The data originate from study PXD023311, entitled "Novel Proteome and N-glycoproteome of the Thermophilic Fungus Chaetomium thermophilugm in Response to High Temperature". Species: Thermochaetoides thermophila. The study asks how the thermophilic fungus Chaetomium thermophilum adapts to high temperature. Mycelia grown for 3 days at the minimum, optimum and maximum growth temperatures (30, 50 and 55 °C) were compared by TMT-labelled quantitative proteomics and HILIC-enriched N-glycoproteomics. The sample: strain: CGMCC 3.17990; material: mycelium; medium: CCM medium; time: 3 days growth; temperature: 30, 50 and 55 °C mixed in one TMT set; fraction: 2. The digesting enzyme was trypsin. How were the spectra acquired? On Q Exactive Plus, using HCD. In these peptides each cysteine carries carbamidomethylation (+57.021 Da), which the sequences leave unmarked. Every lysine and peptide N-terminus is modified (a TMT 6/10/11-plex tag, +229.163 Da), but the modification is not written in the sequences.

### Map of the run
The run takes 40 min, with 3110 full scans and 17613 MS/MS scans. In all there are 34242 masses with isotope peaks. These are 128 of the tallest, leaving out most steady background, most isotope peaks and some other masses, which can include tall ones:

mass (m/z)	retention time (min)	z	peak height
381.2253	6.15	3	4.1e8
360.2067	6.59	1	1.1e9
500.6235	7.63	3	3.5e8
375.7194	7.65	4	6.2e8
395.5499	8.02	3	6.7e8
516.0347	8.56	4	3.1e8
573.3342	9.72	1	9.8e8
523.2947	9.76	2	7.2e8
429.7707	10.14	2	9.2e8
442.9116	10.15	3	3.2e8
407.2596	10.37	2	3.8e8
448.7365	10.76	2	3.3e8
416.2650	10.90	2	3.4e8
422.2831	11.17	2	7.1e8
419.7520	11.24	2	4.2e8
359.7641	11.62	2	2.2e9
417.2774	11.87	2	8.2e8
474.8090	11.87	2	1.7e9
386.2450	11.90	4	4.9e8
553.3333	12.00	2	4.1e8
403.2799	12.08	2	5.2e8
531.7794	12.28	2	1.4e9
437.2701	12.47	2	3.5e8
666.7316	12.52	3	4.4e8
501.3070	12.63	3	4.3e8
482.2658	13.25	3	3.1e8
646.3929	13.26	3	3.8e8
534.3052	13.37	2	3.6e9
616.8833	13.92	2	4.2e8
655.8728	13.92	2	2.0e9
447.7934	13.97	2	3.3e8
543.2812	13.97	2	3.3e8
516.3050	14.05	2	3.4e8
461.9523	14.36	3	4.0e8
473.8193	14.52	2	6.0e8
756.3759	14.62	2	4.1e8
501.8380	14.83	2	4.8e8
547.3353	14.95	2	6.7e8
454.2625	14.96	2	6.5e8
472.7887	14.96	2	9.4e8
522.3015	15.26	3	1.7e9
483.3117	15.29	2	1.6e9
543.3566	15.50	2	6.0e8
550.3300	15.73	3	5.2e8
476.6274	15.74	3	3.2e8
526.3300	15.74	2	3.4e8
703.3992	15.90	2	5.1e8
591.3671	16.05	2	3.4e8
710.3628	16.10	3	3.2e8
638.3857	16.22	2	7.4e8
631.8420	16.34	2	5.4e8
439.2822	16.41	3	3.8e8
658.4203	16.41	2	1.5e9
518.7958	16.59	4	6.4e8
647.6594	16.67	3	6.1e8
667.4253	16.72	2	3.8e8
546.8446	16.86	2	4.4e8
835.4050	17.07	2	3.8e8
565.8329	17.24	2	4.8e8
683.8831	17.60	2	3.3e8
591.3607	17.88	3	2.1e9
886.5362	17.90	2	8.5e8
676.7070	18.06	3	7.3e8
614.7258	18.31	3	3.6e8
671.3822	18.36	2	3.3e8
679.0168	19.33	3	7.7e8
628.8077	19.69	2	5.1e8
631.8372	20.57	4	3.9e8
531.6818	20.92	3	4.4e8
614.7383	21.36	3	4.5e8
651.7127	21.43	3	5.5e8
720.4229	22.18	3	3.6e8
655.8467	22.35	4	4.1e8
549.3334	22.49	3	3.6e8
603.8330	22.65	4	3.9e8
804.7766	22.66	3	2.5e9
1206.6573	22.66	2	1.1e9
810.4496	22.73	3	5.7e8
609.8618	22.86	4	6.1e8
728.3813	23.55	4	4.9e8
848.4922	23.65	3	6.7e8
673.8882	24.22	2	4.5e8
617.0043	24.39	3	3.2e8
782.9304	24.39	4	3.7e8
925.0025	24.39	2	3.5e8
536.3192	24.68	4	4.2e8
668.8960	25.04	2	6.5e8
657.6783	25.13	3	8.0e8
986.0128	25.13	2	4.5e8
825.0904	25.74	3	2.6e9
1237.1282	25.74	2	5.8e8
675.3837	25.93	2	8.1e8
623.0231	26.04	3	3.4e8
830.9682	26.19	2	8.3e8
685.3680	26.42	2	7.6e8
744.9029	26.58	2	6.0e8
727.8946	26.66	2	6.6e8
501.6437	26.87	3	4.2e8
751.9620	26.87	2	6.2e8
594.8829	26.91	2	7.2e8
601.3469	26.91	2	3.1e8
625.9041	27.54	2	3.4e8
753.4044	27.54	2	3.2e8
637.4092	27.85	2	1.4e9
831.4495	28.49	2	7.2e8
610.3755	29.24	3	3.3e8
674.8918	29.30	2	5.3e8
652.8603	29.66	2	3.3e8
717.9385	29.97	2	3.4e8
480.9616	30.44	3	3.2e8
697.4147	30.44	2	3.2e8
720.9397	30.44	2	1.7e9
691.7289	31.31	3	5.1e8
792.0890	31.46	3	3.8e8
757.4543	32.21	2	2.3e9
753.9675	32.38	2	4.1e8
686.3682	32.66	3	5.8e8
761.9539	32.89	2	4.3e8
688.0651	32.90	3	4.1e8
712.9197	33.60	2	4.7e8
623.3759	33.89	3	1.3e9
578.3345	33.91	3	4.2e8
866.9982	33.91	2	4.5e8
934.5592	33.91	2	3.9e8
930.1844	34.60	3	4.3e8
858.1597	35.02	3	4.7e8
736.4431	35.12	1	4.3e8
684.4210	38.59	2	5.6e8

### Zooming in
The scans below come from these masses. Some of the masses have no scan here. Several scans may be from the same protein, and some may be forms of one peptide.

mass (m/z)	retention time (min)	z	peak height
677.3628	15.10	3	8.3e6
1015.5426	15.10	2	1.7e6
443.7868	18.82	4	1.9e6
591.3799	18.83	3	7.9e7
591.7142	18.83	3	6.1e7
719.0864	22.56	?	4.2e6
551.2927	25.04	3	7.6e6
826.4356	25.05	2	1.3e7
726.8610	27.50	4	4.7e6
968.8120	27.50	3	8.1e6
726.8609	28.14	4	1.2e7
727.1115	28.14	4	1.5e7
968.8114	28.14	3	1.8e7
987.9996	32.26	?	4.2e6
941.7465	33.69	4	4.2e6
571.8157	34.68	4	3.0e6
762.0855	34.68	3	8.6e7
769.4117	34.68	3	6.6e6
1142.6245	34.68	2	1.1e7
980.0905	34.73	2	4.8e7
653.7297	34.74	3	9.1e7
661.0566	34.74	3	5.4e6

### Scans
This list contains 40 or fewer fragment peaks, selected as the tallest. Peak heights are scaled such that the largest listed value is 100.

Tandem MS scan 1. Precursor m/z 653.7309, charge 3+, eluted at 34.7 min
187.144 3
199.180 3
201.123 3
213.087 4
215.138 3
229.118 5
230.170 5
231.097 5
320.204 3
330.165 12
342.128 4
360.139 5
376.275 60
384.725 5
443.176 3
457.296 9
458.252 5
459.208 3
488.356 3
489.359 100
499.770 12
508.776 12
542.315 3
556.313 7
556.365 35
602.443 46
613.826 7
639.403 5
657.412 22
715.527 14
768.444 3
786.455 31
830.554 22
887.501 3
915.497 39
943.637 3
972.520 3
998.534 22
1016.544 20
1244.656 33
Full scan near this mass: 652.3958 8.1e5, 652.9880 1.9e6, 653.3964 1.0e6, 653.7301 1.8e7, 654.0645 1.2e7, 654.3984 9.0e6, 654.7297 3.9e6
Suggested sequence: NLVTEETLDLLIK, 0.99
Source protein: Glucose-6-phosphate isomerase (CTHT_0035120, G0S6P5, Chaetomium thermophilum)
Peak identities: internal TL-CO = 187.144, internal VT = 201.123, internal TE-H2O = 213.087, internal TL = 215.138, internal LD = 229.118, tag ion = 230.170, internal TE = 231.097, internal VTE = 330.165, internal TEE-H2O = 342.128, internal TEE = 360.139, y1 = 376.275, b2 = 457.296, internal VTEE = 459.208, y2 = 489.359, b3 = 556.365, y3 = 602.443, b4-H2O = 639.403, b4 = 657.412, y4 = 715.527, b5-H2O = 768.444, b5 = 786.455, y5 = 830.554, a6 = 887.501, b6 = 915.497, y6 = 943.637, b7-H2O = 998.534, b7 = 1016.544, b9 = 1244.656

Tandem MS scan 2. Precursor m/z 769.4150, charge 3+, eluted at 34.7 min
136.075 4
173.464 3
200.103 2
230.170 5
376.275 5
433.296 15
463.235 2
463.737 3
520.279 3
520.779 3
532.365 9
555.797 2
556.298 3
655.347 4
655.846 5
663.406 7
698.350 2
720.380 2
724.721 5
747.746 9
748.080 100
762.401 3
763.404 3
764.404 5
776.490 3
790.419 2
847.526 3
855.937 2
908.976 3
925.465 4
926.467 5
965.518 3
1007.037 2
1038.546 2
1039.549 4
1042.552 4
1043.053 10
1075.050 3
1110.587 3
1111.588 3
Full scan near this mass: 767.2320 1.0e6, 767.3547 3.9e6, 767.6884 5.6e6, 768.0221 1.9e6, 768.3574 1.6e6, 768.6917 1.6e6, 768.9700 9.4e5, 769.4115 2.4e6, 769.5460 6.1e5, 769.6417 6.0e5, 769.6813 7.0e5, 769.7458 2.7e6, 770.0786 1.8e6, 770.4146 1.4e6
Suggested sequence: M(+15.99)LASNYLAQAEALMVGK with a sodium ion in place of a proton (+21.982 Da) (unlocalised), 0.90
Source protein: Glucose-6-phosphate isomerase (CTHT_0035120, G0S6P5, Chaetomium thermophilum)
Peak identities: imm(Y) = 136.075, tag ion = 230.170, y1 = 376.275, y2 = 433.296, y3 = 532.365, y4 = 663.406, precursor-CH4SO+++ = 748.080, b5 = 762.401, precursor-H2O+++ = 763.404, y12-NH3++ = 764.404, y5 = 776.490, y6 = 847.526, y15++ = 908.976, b6 = 925.465, y16++ = 965.518, b7 = 1038.546

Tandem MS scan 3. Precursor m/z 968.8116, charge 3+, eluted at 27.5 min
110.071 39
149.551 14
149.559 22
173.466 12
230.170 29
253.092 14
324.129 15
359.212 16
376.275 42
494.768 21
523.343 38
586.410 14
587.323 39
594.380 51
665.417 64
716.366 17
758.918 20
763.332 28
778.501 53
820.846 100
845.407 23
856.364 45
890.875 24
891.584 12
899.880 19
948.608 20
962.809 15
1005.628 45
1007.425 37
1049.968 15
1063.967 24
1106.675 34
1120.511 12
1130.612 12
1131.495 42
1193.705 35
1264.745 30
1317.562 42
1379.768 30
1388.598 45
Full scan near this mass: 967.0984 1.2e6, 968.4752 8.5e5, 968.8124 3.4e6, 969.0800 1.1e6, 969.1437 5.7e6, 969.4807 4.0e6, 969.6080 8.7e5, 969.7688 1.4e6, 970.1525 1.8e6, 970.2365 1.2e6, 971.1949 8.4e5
Suggested sequence: ELDEEGNN(+0.98)GEAHDASTGGLLAAFK, 0.95
Source protein: Glucose-6-phosphate isomerase (CTHT_0035120, G0S6P5, Chaetomium thermophilum)
Peak identities: imm(H) = 110.071, tag ion = 230.170, internal HD = 253.092, internal AHD = 324.129, b1 = 359.212, y1 = 376.275, y2 = 523.343, b3 = 587.323, y3 = 594.380, y4 = 665.417, b4 = 716.366, y13++ = 758.918, b12++ = 763.332, y5 = 778.501, b13++ = 820.846, b5 = 845.407, b14++ = 856.364, b15-H2O++ = 890.875, y6 = 891.584, b15++ = 899.880, y7 = 948.608, precursor-H2O+++ = 962.809, y8 = 1005.628, b18++ = 1007.425, b19++ = 1063.967, y9 = 1106.675, b20++ = 1120.511, b8 = 1131.495, y10 = 1193.705, y11 = 1264.745, b10 = 1317.562, y12 = 1379.768, b11 = 1388.598

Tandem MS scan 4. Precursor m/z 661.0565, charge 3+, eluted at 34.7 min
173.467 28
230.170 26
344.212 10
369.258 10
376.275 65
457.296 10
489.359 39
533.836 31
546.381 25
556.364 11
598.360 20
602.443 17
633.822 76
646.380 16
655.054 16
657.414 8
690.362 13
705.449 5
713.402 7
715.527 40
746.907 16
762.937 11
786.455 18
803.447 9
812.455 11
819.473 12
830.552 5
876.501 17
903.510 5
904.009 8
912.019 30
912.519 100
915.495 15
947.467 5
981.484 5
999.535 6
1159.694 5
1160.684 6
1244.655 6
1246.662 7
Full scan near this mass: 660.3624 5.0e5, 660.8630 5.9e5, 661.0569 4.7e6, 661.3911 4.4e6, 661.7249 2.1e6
Suggested sequence: not identified

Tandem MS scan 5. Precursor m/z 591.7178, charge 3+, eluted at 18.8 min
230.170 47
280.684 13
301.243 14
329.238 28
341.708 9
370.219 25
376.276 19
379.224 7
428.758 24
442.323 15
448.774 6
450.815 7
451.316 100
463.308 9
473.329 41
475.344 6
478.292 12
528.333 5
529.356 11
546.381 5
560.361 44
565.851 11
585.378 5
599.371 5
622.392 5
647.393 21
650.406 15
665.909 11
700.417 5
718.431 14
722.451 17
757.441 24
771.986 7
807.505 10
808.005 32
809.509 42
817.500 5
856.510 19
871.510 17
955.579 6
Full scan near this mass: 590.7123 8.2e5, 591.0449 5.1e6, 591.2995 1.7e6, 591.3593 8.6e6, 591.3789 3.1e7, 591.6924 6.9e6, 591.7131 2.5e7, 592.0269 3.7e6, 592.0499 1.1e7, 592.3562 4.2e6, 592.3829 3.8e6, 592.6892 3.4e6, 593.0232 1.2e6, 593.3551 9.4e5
Suggested sequence: VLSIGGDAKPK at M+1, 0.90
Source protein: Elongation factor 1-alpha (CTHT_0042620, G0SAK6, Chaetomium thermophilum)
Peak identities: tag ion = 230.170, a1 = 301.243, b1 = 329.238, y1 = 376.276, b2 = 442.323, y4++ = 451.316, y2 = 473.329, y6-H2O++ = 528.333, b3 = 529.356, y7++ = 565.851, precursor-H2O+++ = 585.378, y8++ = 622.392, b9++ = 650.406, y9++ = 665.909, y10++ = 722.451, b7 = 871.510

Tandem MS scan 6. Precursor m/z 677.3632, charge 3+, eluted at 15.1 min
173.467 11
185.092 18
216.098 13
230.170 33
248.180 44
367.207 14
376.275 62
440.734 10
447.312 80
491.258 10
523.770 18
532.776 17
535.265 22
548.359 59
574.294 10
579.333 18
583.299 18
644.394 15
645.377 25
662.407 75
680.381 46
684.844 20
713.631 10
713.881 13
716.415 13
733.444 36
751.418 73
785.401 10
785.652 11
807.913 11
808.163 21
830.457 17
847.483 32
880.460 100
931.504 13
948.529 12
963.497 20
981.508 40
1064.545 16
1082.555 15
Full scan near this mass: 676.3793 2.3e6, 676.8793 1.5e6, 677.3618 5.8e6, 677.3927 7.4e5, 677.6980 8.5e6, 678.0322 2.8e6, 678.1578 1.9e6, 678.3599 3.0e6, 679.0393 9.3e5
Suggested sequence: TFTTAETTTNANTAK, 0.99
Source protein: Glucose-6-phosphate isomerase (CTHT_0035120, G0S6P5, Chaetomium thermophilum)
Peak identities: internal TN = 216.098, tag ion = 230.170, y1 = 376.275, y2 = 447.312, y3 = 548.359, b3 = 579.333, y4-H2O = 644.394, y4-NH3 = 645.377, y4 = 662.407, b4 = 680.381, y5-NH3 = 716.415, y5 = 733.444, b5 = 751.418, y6-NH3 = 830.457, y6 = 847.483, b6 = 880.460, y7-NH3 = 931.504, y7 = 948.529, b7-H2O = 963.497, b7 = 981.508, b8-H2O = 1064.545, b8 = 1082.555

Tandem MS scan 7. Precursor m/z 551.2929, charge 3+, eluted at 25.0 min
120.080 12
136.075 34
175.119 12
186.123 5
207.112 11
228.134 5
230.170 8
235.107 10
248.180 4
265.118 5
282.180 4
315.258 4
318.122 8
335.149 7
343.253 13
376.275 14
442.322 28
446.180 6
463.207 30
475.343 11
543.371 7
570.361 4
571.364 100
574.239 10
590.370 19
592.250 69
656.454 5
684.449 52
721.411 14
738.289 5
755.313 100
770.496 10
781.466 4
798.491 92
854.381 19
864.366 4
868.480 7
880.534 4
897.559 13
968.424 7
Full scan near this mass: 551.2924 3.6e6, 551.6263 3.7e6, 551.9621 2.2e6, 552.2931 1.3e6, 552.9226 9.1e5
Suggested sequence: LVELNVYEQCR, 0.99
Source protein: Carbonic anhydrase (CTHT_0017790, G0S2M7, Chaetomium thermophilum)
Peak identities: imm(Y) = 136.075, y1 = 175.119, internal LN = 228.134, tag ion = 230.170, a1 = 315.258, y2-NH3 = 318.122, y2 = 335.149, b1 = 343.253, b2 = 442.322, y3-NH3 = 446.180, y3 = 463.207, a3 = 543.371, b3 = 571.364, y4-H2O = 574.239, y4 = 592.250, a4 = 656.454, b4 = 684.449, y5-NH3 = 738.289, y5 = 755.313, a5 = 770.496, b5-NH3 = 781.466, b5 = 798.491, y6 = 854.381, b6-NH3 = 880.534, b6 = 897.559, y7 = 968.424

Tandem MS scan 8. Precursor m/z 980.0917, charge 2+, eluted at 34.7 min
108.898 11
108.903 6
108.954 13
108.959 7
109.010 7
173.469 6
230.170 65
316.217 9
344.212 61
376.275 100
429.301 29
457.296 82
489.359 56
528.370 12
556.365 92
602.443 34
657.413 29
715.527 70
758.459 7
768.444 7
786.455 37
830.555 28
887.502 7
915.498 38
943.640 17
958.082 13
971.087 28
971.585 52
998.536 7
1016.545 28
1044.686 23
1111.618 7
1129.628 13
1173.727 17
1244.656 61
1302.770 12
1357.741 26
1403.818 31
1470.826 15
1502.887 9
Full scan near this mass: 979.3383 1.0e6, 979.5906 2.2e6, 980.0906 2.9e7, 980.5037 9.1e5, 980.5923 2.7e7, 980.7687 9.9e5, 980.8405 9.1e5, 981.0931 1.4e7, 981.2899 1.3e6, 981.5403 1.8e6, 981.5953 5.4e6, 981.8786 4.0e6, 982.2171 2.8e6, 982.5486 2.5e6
Same neutral mass as scan 1, in a different charge state and at about the same time. Recurring here: that scan's b7, b9, y1, y2, y3, y4, y5 and y6.
Suggested sequence: NLVTEETLDLLIK, 0.99
Source protein: Glucose-6-phosphate isomerase (CTHT_0035120, G0S6P5, Chaetomium thermophilum)
Peak identities: tag ion = 230.170, a1 = 316.217, b1 = 344.212, y1 = 376.275, a2 = 429.301, b2 = 457.296, y2 = 489.359, a3 = 528.370, b3 = 556.365, y3 = 602.443, b4 = 657.413, y4 = 715.527, a5 = 758.459, b5-H2O = 768.444, b5 = 786.455, y5 = 830.555, a6 = 887.502, b6 = 915.498, y6 = 943.640, precursor-H2O++ = 971.087, precursor-NH3++ = 971.585, b7-H2O = 998.536, b7 = 1016.545, y7 = 1044.686, b8-H2O = 1111.618, b8 = 1129.628, y8 = 1173.727, b9 = 1244.656, y9 = 1302.770, b10 = 1357.741, y10 = 1403.818, b11 = 1470.826, y11 = 1502.887

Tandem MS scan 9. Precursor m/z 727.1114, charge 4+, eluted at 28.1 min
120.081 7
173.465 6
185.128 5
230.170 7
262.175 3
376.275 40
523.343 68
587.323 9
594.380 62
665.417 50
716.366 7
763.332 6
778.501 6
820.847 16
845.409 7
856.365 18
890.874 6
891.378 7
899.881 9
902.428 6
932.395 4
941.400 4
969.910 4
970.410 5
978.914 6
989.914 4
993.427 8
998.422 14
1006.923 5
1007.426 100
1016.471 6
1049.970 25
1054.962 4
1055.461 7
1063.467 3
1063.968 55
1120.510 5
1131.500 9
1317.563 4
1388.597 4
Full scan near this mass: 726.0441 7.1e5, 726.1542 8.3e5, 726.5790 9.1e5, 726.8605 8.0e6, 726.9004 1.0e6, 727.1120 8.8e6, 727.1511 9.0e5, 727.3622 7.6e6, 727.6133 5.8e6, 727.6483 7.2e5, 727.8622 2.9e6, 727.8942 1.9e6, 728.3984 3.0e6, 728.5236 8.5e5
Suggested sequence: ELDEEGNN(+0.98)GEAHDASTGGLLAAFK at M+1, 0.90
Source protein: Glucose-6-phosphate isomerase (CTHT_0035120, G0S6P5, Chaetomium thermophilum)
Peak identities: imm(F) = 120.081, internal LA = 185.128, tag ion = 230.170, y2++ = 262.175, y1 = 376.275, y2 = 523.343, b3 = 587.323, y3 = 594.380, y4 = 665.417, b4 = 716.366, b12++ = 763.332, y5 = 778.501, b13++ = 820.847, b5 = 845.409, b14++ = 856.365, b15-H2O++ = 890.874, b15-H2O++ M+1 = 891.378, b15++ = 899.881, b6 = 902.428, b16-H2O++ = 941.400, b17-H2O++ = 969.910, b17-NH3++ = 970.410, b17++ = 978.914, b18-H2O++ = 998.422, b18++ = 1007.426, b7 = 1016.471, b19-H2O++ = 1054.962, b19-NH3++ = 1055.461, b19++ = 1063.968, b20++ = 1120.510, b8 = 1131.500, b10 = 1317.563, b11 = 1388.597

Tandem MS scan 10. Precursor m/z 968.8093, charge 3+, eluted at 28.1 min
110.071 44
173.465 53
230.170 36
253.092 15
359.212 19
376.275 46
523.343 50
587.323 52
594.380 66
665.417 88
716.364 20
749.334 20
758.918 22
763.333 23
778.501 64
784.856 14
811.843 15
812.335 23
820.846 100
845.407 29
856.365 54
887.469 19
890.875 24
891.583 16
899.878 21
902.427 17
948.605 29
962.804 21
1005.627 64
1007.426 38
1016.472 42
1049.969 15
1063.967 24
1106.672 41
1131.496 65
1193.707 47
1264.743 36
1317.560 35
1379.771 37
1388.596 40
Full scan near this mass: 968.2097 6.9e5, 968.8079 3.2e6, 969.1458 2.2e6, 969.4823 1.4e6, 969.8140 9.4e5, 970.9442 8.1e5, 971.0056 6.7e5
The same precursor as scan 3. The peaks in common include scan 3's y6, y7, y8, y9, y10, y11, y12 and y13++.
Suggested sequence: ELDEEGNN(+0.98)GEAHDASTGGLLAAFK, 0.99
Source protein: Glucose-6-phosphate isomerase (CTHT_0035120, G0S6P5, Chaetomium thermophilum)
Peak identities: imm(H) = 110.071, tag ion = 230.170, internal HD = 253.092, b1 = 359.212, y1 = 376.275, y2 = 523.343, b3 = 587.323, y3 = 594.380, y4 = 665.417, b4 = 716.364, y13++ = 758.918, b12++ = 763.333, y5 = 778.501, b13-H2O++ = 811.843, b13-NH3++ = 812.335, b13++ = 820.846, b5 = 845.407, b14++ = 856.365, y16++ = 887.469, b15-H2O++ = 890.875, y6 = 891.583, b15++ = 899.878, b6 = 902.427, y7 = 948.605, precursor-H2O+++ = 962.804, y8 = 1005.627, b18++ = 1007.426, b7 = 1016.472, b19++ = 1063.967, y9 = 1106.672, b8 = 1131.496, y10 = 1193.707, y11 = 1264.743, b10 = 1317.560, y12 = 1379.771, b11 = 1388.596

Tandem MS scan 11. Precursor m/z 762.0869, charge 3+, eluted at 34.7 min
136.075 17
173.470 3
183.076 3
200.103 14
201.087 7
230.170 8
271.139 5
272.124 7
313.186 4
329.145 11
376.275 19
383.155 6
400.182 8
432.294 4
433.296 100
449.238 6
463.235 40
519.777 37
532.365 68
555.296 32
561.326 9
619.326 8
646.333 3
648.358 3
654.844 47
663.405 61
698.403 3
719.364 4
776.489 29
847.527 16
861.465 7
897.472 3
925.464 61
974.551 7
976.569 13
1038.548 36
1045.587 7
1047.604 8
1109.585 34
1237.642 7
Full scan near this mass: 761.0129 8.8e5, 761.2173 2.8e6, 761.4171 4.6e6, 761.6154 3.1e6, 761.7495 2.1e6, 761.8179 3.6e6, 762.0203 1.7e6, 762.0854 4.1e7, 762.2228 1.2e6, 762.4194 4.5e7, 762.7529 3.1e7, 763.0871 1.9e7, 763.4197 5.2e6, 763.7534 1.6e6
Against scan 2, the neutral mass is about 21.98 Da lighter. Shared peaks include scan 2's b6, b7, y1, y2, y3, y4, y5 and y6.
Suggested sequence: M(+15.99)LASNYLAQAEALMVGK, 0.99
Source protein: Glucose-6-phosphate isomerase (CTHT_0035120, G0S6P5, Chaetomium thermophilum)
Peak identities: imm(Y) = 136.075, internal AE-H2O = 183.076, internal AQ = 200.103, internal AE = 201.087, tag ion = 230.170, internal AQA = 271.139, internal AEA = 272.124, internal LAQ = 313.186, internal QAE = 329.145, y1 = 376.275, internal AQAE = 400.182, y2 = 433.296, y3 = 532.365, b3 = 561.326, b4 = 648.358, y4 = 663.405, b5-CH4SO = 698.403, y5 = 776.489, y6 = 847.527, b6-CH4SO = 861.465, a6 = 897.472, b6 = 925.464, b7-CH4SO = 974.551, y7 = 976.569, b7 = 1038.548, b8-CH4SO = 1045.587, y8 = 1047.604, b8 = 1109.585, b9 = 1237.642

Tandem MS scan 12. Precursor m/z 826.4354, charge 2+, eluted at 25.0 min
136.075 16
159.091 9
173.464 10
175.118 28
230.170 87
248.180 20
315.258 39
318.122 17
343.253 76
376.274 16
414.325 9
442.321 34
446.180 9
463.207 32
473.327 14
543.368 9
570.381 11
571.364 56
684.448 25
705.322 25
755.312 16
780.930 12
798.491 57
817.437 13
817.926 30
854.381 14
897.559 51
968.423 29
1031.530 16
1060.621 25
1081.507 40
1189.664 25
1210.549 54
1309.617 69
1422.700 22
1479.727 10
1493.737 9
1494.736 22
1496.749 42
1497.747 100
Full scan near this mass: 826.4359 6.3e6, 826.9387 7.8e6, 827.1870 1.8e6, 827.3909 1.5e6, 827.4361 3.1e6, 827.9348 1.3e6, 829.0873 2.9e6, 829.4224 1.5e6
The same neutral mass as scan 7, at another charge and at about the same time. Recurring here: scan 7's b4, b5, b6, y1, y3, y5, y6 and y7.
Suggested sequence: LVELNVYEQCR, 0.99
Source protein: Carbonic anhydrase (CTHT_0017790, G0S2M7, Chaetomium thermophilum)
Peak identities: imm(Y) = 136.075, y1 = 175.118, tag ion = 230.170, a1 = 315.258, y2-NH3 = 318.122, b1 = 343.253, a2 = 414.325, b2 = 442.321, y3-NH3 = 446.180, y3 = 463.207, a3 = 543.368, b3 = 571.364, b4 = 684.448, y5 = 755.312, b5 = 798.491, precursor-H2O++ = 817.437, precursor-NH3++ = 817.926, y6 = 854.381, b6 = 897.559, y7 = 968.423, b7 = 1060.621, y8 = 1081.507, b8 = 1189.664, y9 = 1210.549, y10 = 1309.617

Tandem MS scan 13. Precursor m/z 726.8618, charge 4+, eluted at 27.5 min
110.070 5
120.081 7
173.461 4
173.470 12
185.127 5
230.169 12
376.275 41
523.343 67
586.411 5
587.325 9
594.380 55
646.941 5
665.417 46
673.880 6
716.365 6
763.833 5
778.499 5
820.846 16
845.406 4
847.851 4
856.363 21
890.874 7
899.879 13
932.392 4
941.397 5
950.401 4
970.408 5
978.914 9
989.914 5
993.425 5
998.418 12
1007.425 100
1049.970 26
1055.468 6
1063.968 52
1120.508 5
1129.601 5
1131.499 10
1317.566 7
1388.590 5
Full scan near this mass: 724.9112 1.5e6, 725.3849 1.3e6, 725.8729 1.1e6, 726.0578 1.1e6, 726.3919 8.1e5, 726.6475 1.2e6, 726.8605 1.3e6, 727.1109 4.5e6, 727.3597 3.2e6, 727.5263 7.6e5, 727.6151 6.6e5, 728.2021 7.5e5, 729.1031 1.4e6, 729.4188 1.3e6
Same neutral mass as scan 3, in a different charge state and at about the same time. The peaks in common include scan 3's b18++, b19++, b20++, y1, y2, y3, y4 and y5.
Suggested sequence: ELDEEGNN(+0.98)GEAHDASTGGLLAAFK, 0.85; ELDEEGN(+0.98)NGEAHDASTGGLLAAFK, 0.10
Same sequence; the site is what is uncertain.
Source protein: Glucose-6-phosphate isomerase (CTHT_0035120, G0S6P5, Chaetomium thermophilum)
Peak identities, taking the likeliest candidate: imm(H) = 110.070, imm(F) = 120.081, internal LA = 185.127, tag ion = 230.169, y1 = 376.275, y2 = 523.343, b3 = 587.325, y3 = 594.380, y4 = 665.417, b4 = 716.365, y5 = 778.499, b13++ = 820.846, b5 = 845.406, b14-NH3++ = 847.851, b14++ = 856.363, b15-H2O++ = 890.874, b15++ = 899.879, b16-H2O++ = 941.397, b16++ = 950.401, b17-NH3++ = 970.408, b17++ = 978.914, b18-H2O++ = 998.418, b18++ = 1007.425, b19++ = 1063.968, b20++ = 1120.508, b8 = 1131.499, b10 = 1317.566, b11 = 1388.590

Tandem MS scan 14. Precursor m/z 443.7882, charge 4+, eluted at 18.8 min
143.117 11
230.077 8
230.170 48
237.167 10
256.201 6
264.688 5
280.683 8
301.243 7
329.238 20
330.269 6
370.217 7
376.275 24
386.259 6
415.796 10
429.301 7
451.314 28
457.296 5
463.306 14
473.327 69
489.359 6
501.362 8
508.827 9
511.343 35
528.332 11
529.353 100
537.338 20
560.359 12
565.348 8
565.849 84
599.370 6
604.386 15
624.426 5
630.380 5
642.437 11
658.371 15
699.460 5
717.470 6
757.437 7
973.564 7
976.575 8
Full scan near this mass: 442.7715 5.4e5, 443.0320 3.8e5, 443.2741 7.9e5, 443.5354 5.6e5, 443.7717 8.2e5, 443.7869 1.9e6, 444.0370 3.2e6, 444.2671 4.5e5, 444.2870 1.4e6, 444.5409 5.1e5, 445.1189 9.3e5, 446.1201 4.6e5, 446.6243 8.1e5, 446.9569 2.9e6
Suggested sequence: VLSIGGDAKPK, 0.90
Source protein: Elongation factor 1-alpha (CTHT_0042620, G0SAK6, Chaetomium thermophilum)
Peak identities: internal GGD = 230.077, tag ion = 230.170, y2++ = 237.167, a1 = 301.243, b1 = 329.238, y1 = 376.275, y3++ = 415.796, internal AK = 429.301, y4++ = 451.314, y2 = 473.327, a3 = 501.362, y5++ = 508.827, b3-H2O = 511.343, y6-H2O++ = 528.332, b3 = 529.353, y6++ = 537.338, y7++ = 565.849, b4-H2O = 624.426, b4 = 642.437, b5 = 699.460
Likely interfering peptide: VAGAATGVVVASPSK, 4+, precursor 443.77. Ions: b3 = 457.296, y2 = 463.306, y3 = 560.359, b5 = 599.370, b7 = 757.437

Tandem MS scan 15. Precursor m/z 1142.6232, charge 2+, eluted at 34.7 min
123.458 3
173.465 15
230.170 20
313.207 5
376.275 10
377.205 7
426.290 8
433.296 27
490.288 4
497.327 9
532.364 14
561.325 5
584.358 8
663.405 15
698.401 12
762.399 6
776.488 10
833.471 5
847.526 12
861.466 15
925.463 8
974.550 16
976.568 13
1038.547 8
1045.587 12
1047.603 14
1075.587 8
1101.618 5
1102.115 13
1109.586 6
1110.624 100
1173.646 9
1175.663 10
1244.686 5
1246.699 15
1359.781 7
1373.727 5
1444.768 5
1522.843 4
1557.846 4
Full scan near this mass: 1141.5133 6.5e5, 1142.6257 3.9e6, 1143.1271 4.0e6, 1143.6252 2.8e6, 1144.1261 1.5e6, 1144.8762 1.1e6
Same neutral mass as scan 11, at another charge and at about the same time. The peaks in common include scan 11's y1, y2, y3, y4, y5, y6, y7 and y8.
Suggested sequence: M(+15.99)LASNYLAQAEALMVGK, 0.99
Source protein: Glucose-6-phosphate isomerase (CTHT_0035120, G0S6P5, Chaetomium thermophilum)
Peak identities: tag ion = 230.170, y1 = 376.275, b1 = 377.205, b2-CH4SO = 426.290, y2 = 433.296, b2 = 490.288, b3-CH4SO = 497.327, y3 = 532.364, b3 = 561.325, b4-CH4SO = 584.358, y4 = 663.405, b5-CH4SO = 698.401, b5 = 762.399, y5 = 776.488, y6 = 847.526, b6-CH4SO = 861.466, b6 = 925.463, b7-CH4SO = 974.550, y7 = 976.568, b7 = 1038.547, b8-CH4SO = 1045.587, y8 = 1047.603, b8 = 1109.586, precursor-CH4SO++ = 1110.624, b9-CH4SO = 1173.646, y9 = 1175.663, b10-CH4SO = 1244.686, y10 = 1246.699, y11 = 1359.781, b11-CH4SO = 1373.727, b12-CH4SO = 1444.768, y12 = 1522.843, b13-CH4SO = 1557.846

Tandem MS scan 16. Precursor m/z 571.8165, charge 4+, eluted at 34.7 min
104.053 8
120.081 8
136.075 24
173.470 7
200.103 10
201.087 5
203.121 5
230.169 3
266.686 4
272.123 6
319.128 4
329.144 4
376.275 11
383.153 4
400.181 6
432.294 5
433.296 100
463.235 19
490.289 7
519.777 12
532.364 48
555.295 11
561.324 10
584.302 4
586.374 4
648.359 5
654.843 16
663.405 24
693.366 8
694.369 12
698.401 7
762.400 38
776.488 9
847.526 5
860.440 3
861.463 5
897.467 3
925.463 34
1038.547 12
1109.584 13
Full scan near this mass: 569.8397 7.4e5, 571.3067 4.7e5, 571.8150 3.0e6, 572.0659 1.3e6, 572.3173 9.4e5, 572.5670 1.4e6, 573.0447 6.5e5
Same neutral mass as scan 11, at another charge and at about the same time. Recurring here: scan 11's b7, b8, y1, y2, y3, y4, y5 and y6.
Suggested sequence: M(+15.99)LASNYLAQAEALMVGK, 0.99
Source protein: Glucose-6-phosphate isomerase (CTHT_0035120, G0S6P5, Chaetomium thermophilum)
Peak identities: imm(M) = 104.053, imm(Y) = 136.075, internal AQ = 200.103, internal AE = 201.087, tag ion = 230.169, y3++ = 266.686, internal AEA = 272.123, internal QAE = 329.144, y1 = 376.275, internal AQAE = 400.181, y2 = 433.296, b2 = 490.289, y3 = 532.364, b3 = 561.324, b4 = 648.359, y4 = 663.405, b5-CH4SO = 698.401, b5 = 762.400, y5 = 776.488, y6 = 847.526, b6-CH4SO = 861.463, a6 = 897.467, b6 = 925.463, b7 = 1038.547, b8 = 1109.584

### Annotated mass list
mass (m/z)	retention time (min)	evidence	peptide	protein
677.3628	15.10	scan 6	TFTTAETTTNANTAK	Glucose-6-phosphate isomerase (G0S6P5)
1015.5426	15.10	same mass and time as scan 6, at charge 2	TFTTAETTTNANTAK	Glucose-6-phosphate isomerase (G0S6P5)
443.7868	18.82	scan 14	VLSIGGDAKPK	Elongation factor 1-alpha (G0SAK6)
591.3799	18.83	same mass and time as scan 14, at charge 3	VLSIGGDAKPK	Elongation factor 1-alpha (G0SAK6)
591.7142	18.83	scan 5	VLSIGGDAKPK at M+1	Elongation factor 1-alpha (G0SAK6)
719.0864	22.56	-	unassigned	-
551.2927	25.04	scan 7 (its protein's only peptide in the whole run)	LVELNVYEQCR	Carbonic anhydrase (G0S2M7) (rests on one peptide)
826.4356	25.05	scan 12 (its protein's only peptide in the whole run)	LVELNVYEQCR	Carbonic anhydrase (G0S2M7) (rests on one peptide)
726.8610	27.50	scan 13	ELDEEGNN(+0.98)GEAHDASTGGLLAAFK (site uncertain)	Glucose-6-phosphate isomerase (G0S6P5)
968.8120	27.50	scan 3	ELDEEGNN(+0.98)GEAHDASTGGLLAAFK	Glucose-6-phosphate isomerase (G0S6P5)
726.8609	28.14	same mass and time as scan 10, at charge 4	ELDEEGNN(+0.98)GEAHDASTGGLLAAFK	Glucose-6-phosphate isomerase (G0S6P5)
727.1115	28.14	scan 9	ELDEEGNN(+0.98)GEAHDASTGGLLAAFK at M+1	Glucose-6-phosphate isomerase (G0S6P5)
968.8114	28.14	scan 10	ELDEEGNN(+0.98)GEAHDASTGGLLAAFK	Glucose-6-phosphate isomerase (G0S6P5)
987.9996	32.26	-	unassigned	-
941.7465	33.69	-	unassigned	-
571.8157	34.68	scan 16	M(+15.99)LASNYLAQAEALMVGK	Glucose-6-phosphate isomerase (G0S6P5)
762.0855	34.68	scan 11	M(+15.99)LASNYLAQAEALMVGK	Glucose-6-phosphate isomerase (G0S6P5)
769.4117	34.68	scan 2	M(+15.99)LASNYLAQAEALMVGK plus a sodium ion in place of a proton (+21.982 Da), site not determined	Glucose-6-phosphate isomerase (G0S6P5)
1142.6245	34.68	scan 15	M(+15.99)LASNYLAQAEALMVGK	Glucose-6-phosphate isomerase (G0S6P5)
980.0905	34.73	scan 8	NLVTEETLDLLIK	Glucose-6-phosphate isomerase (G0S6P5)
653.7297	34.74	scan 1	NLVTEETLDLLIK	Glucose-6-phosphate isomerase (G0S6P5)
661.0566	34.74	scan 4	unassigned	-

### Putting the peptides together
- Scans 1, 2, 3, 6, 8, 9, 10, 11, 13, 15 and 16: 4 peptides of Glucose-6-phosphate isomerase (CTHT_0035120, G0S6P5, Chaetomium thermophilum). These scans cover residues 66-78, 223-237, 435-451 and 533-556 of its 562 residues.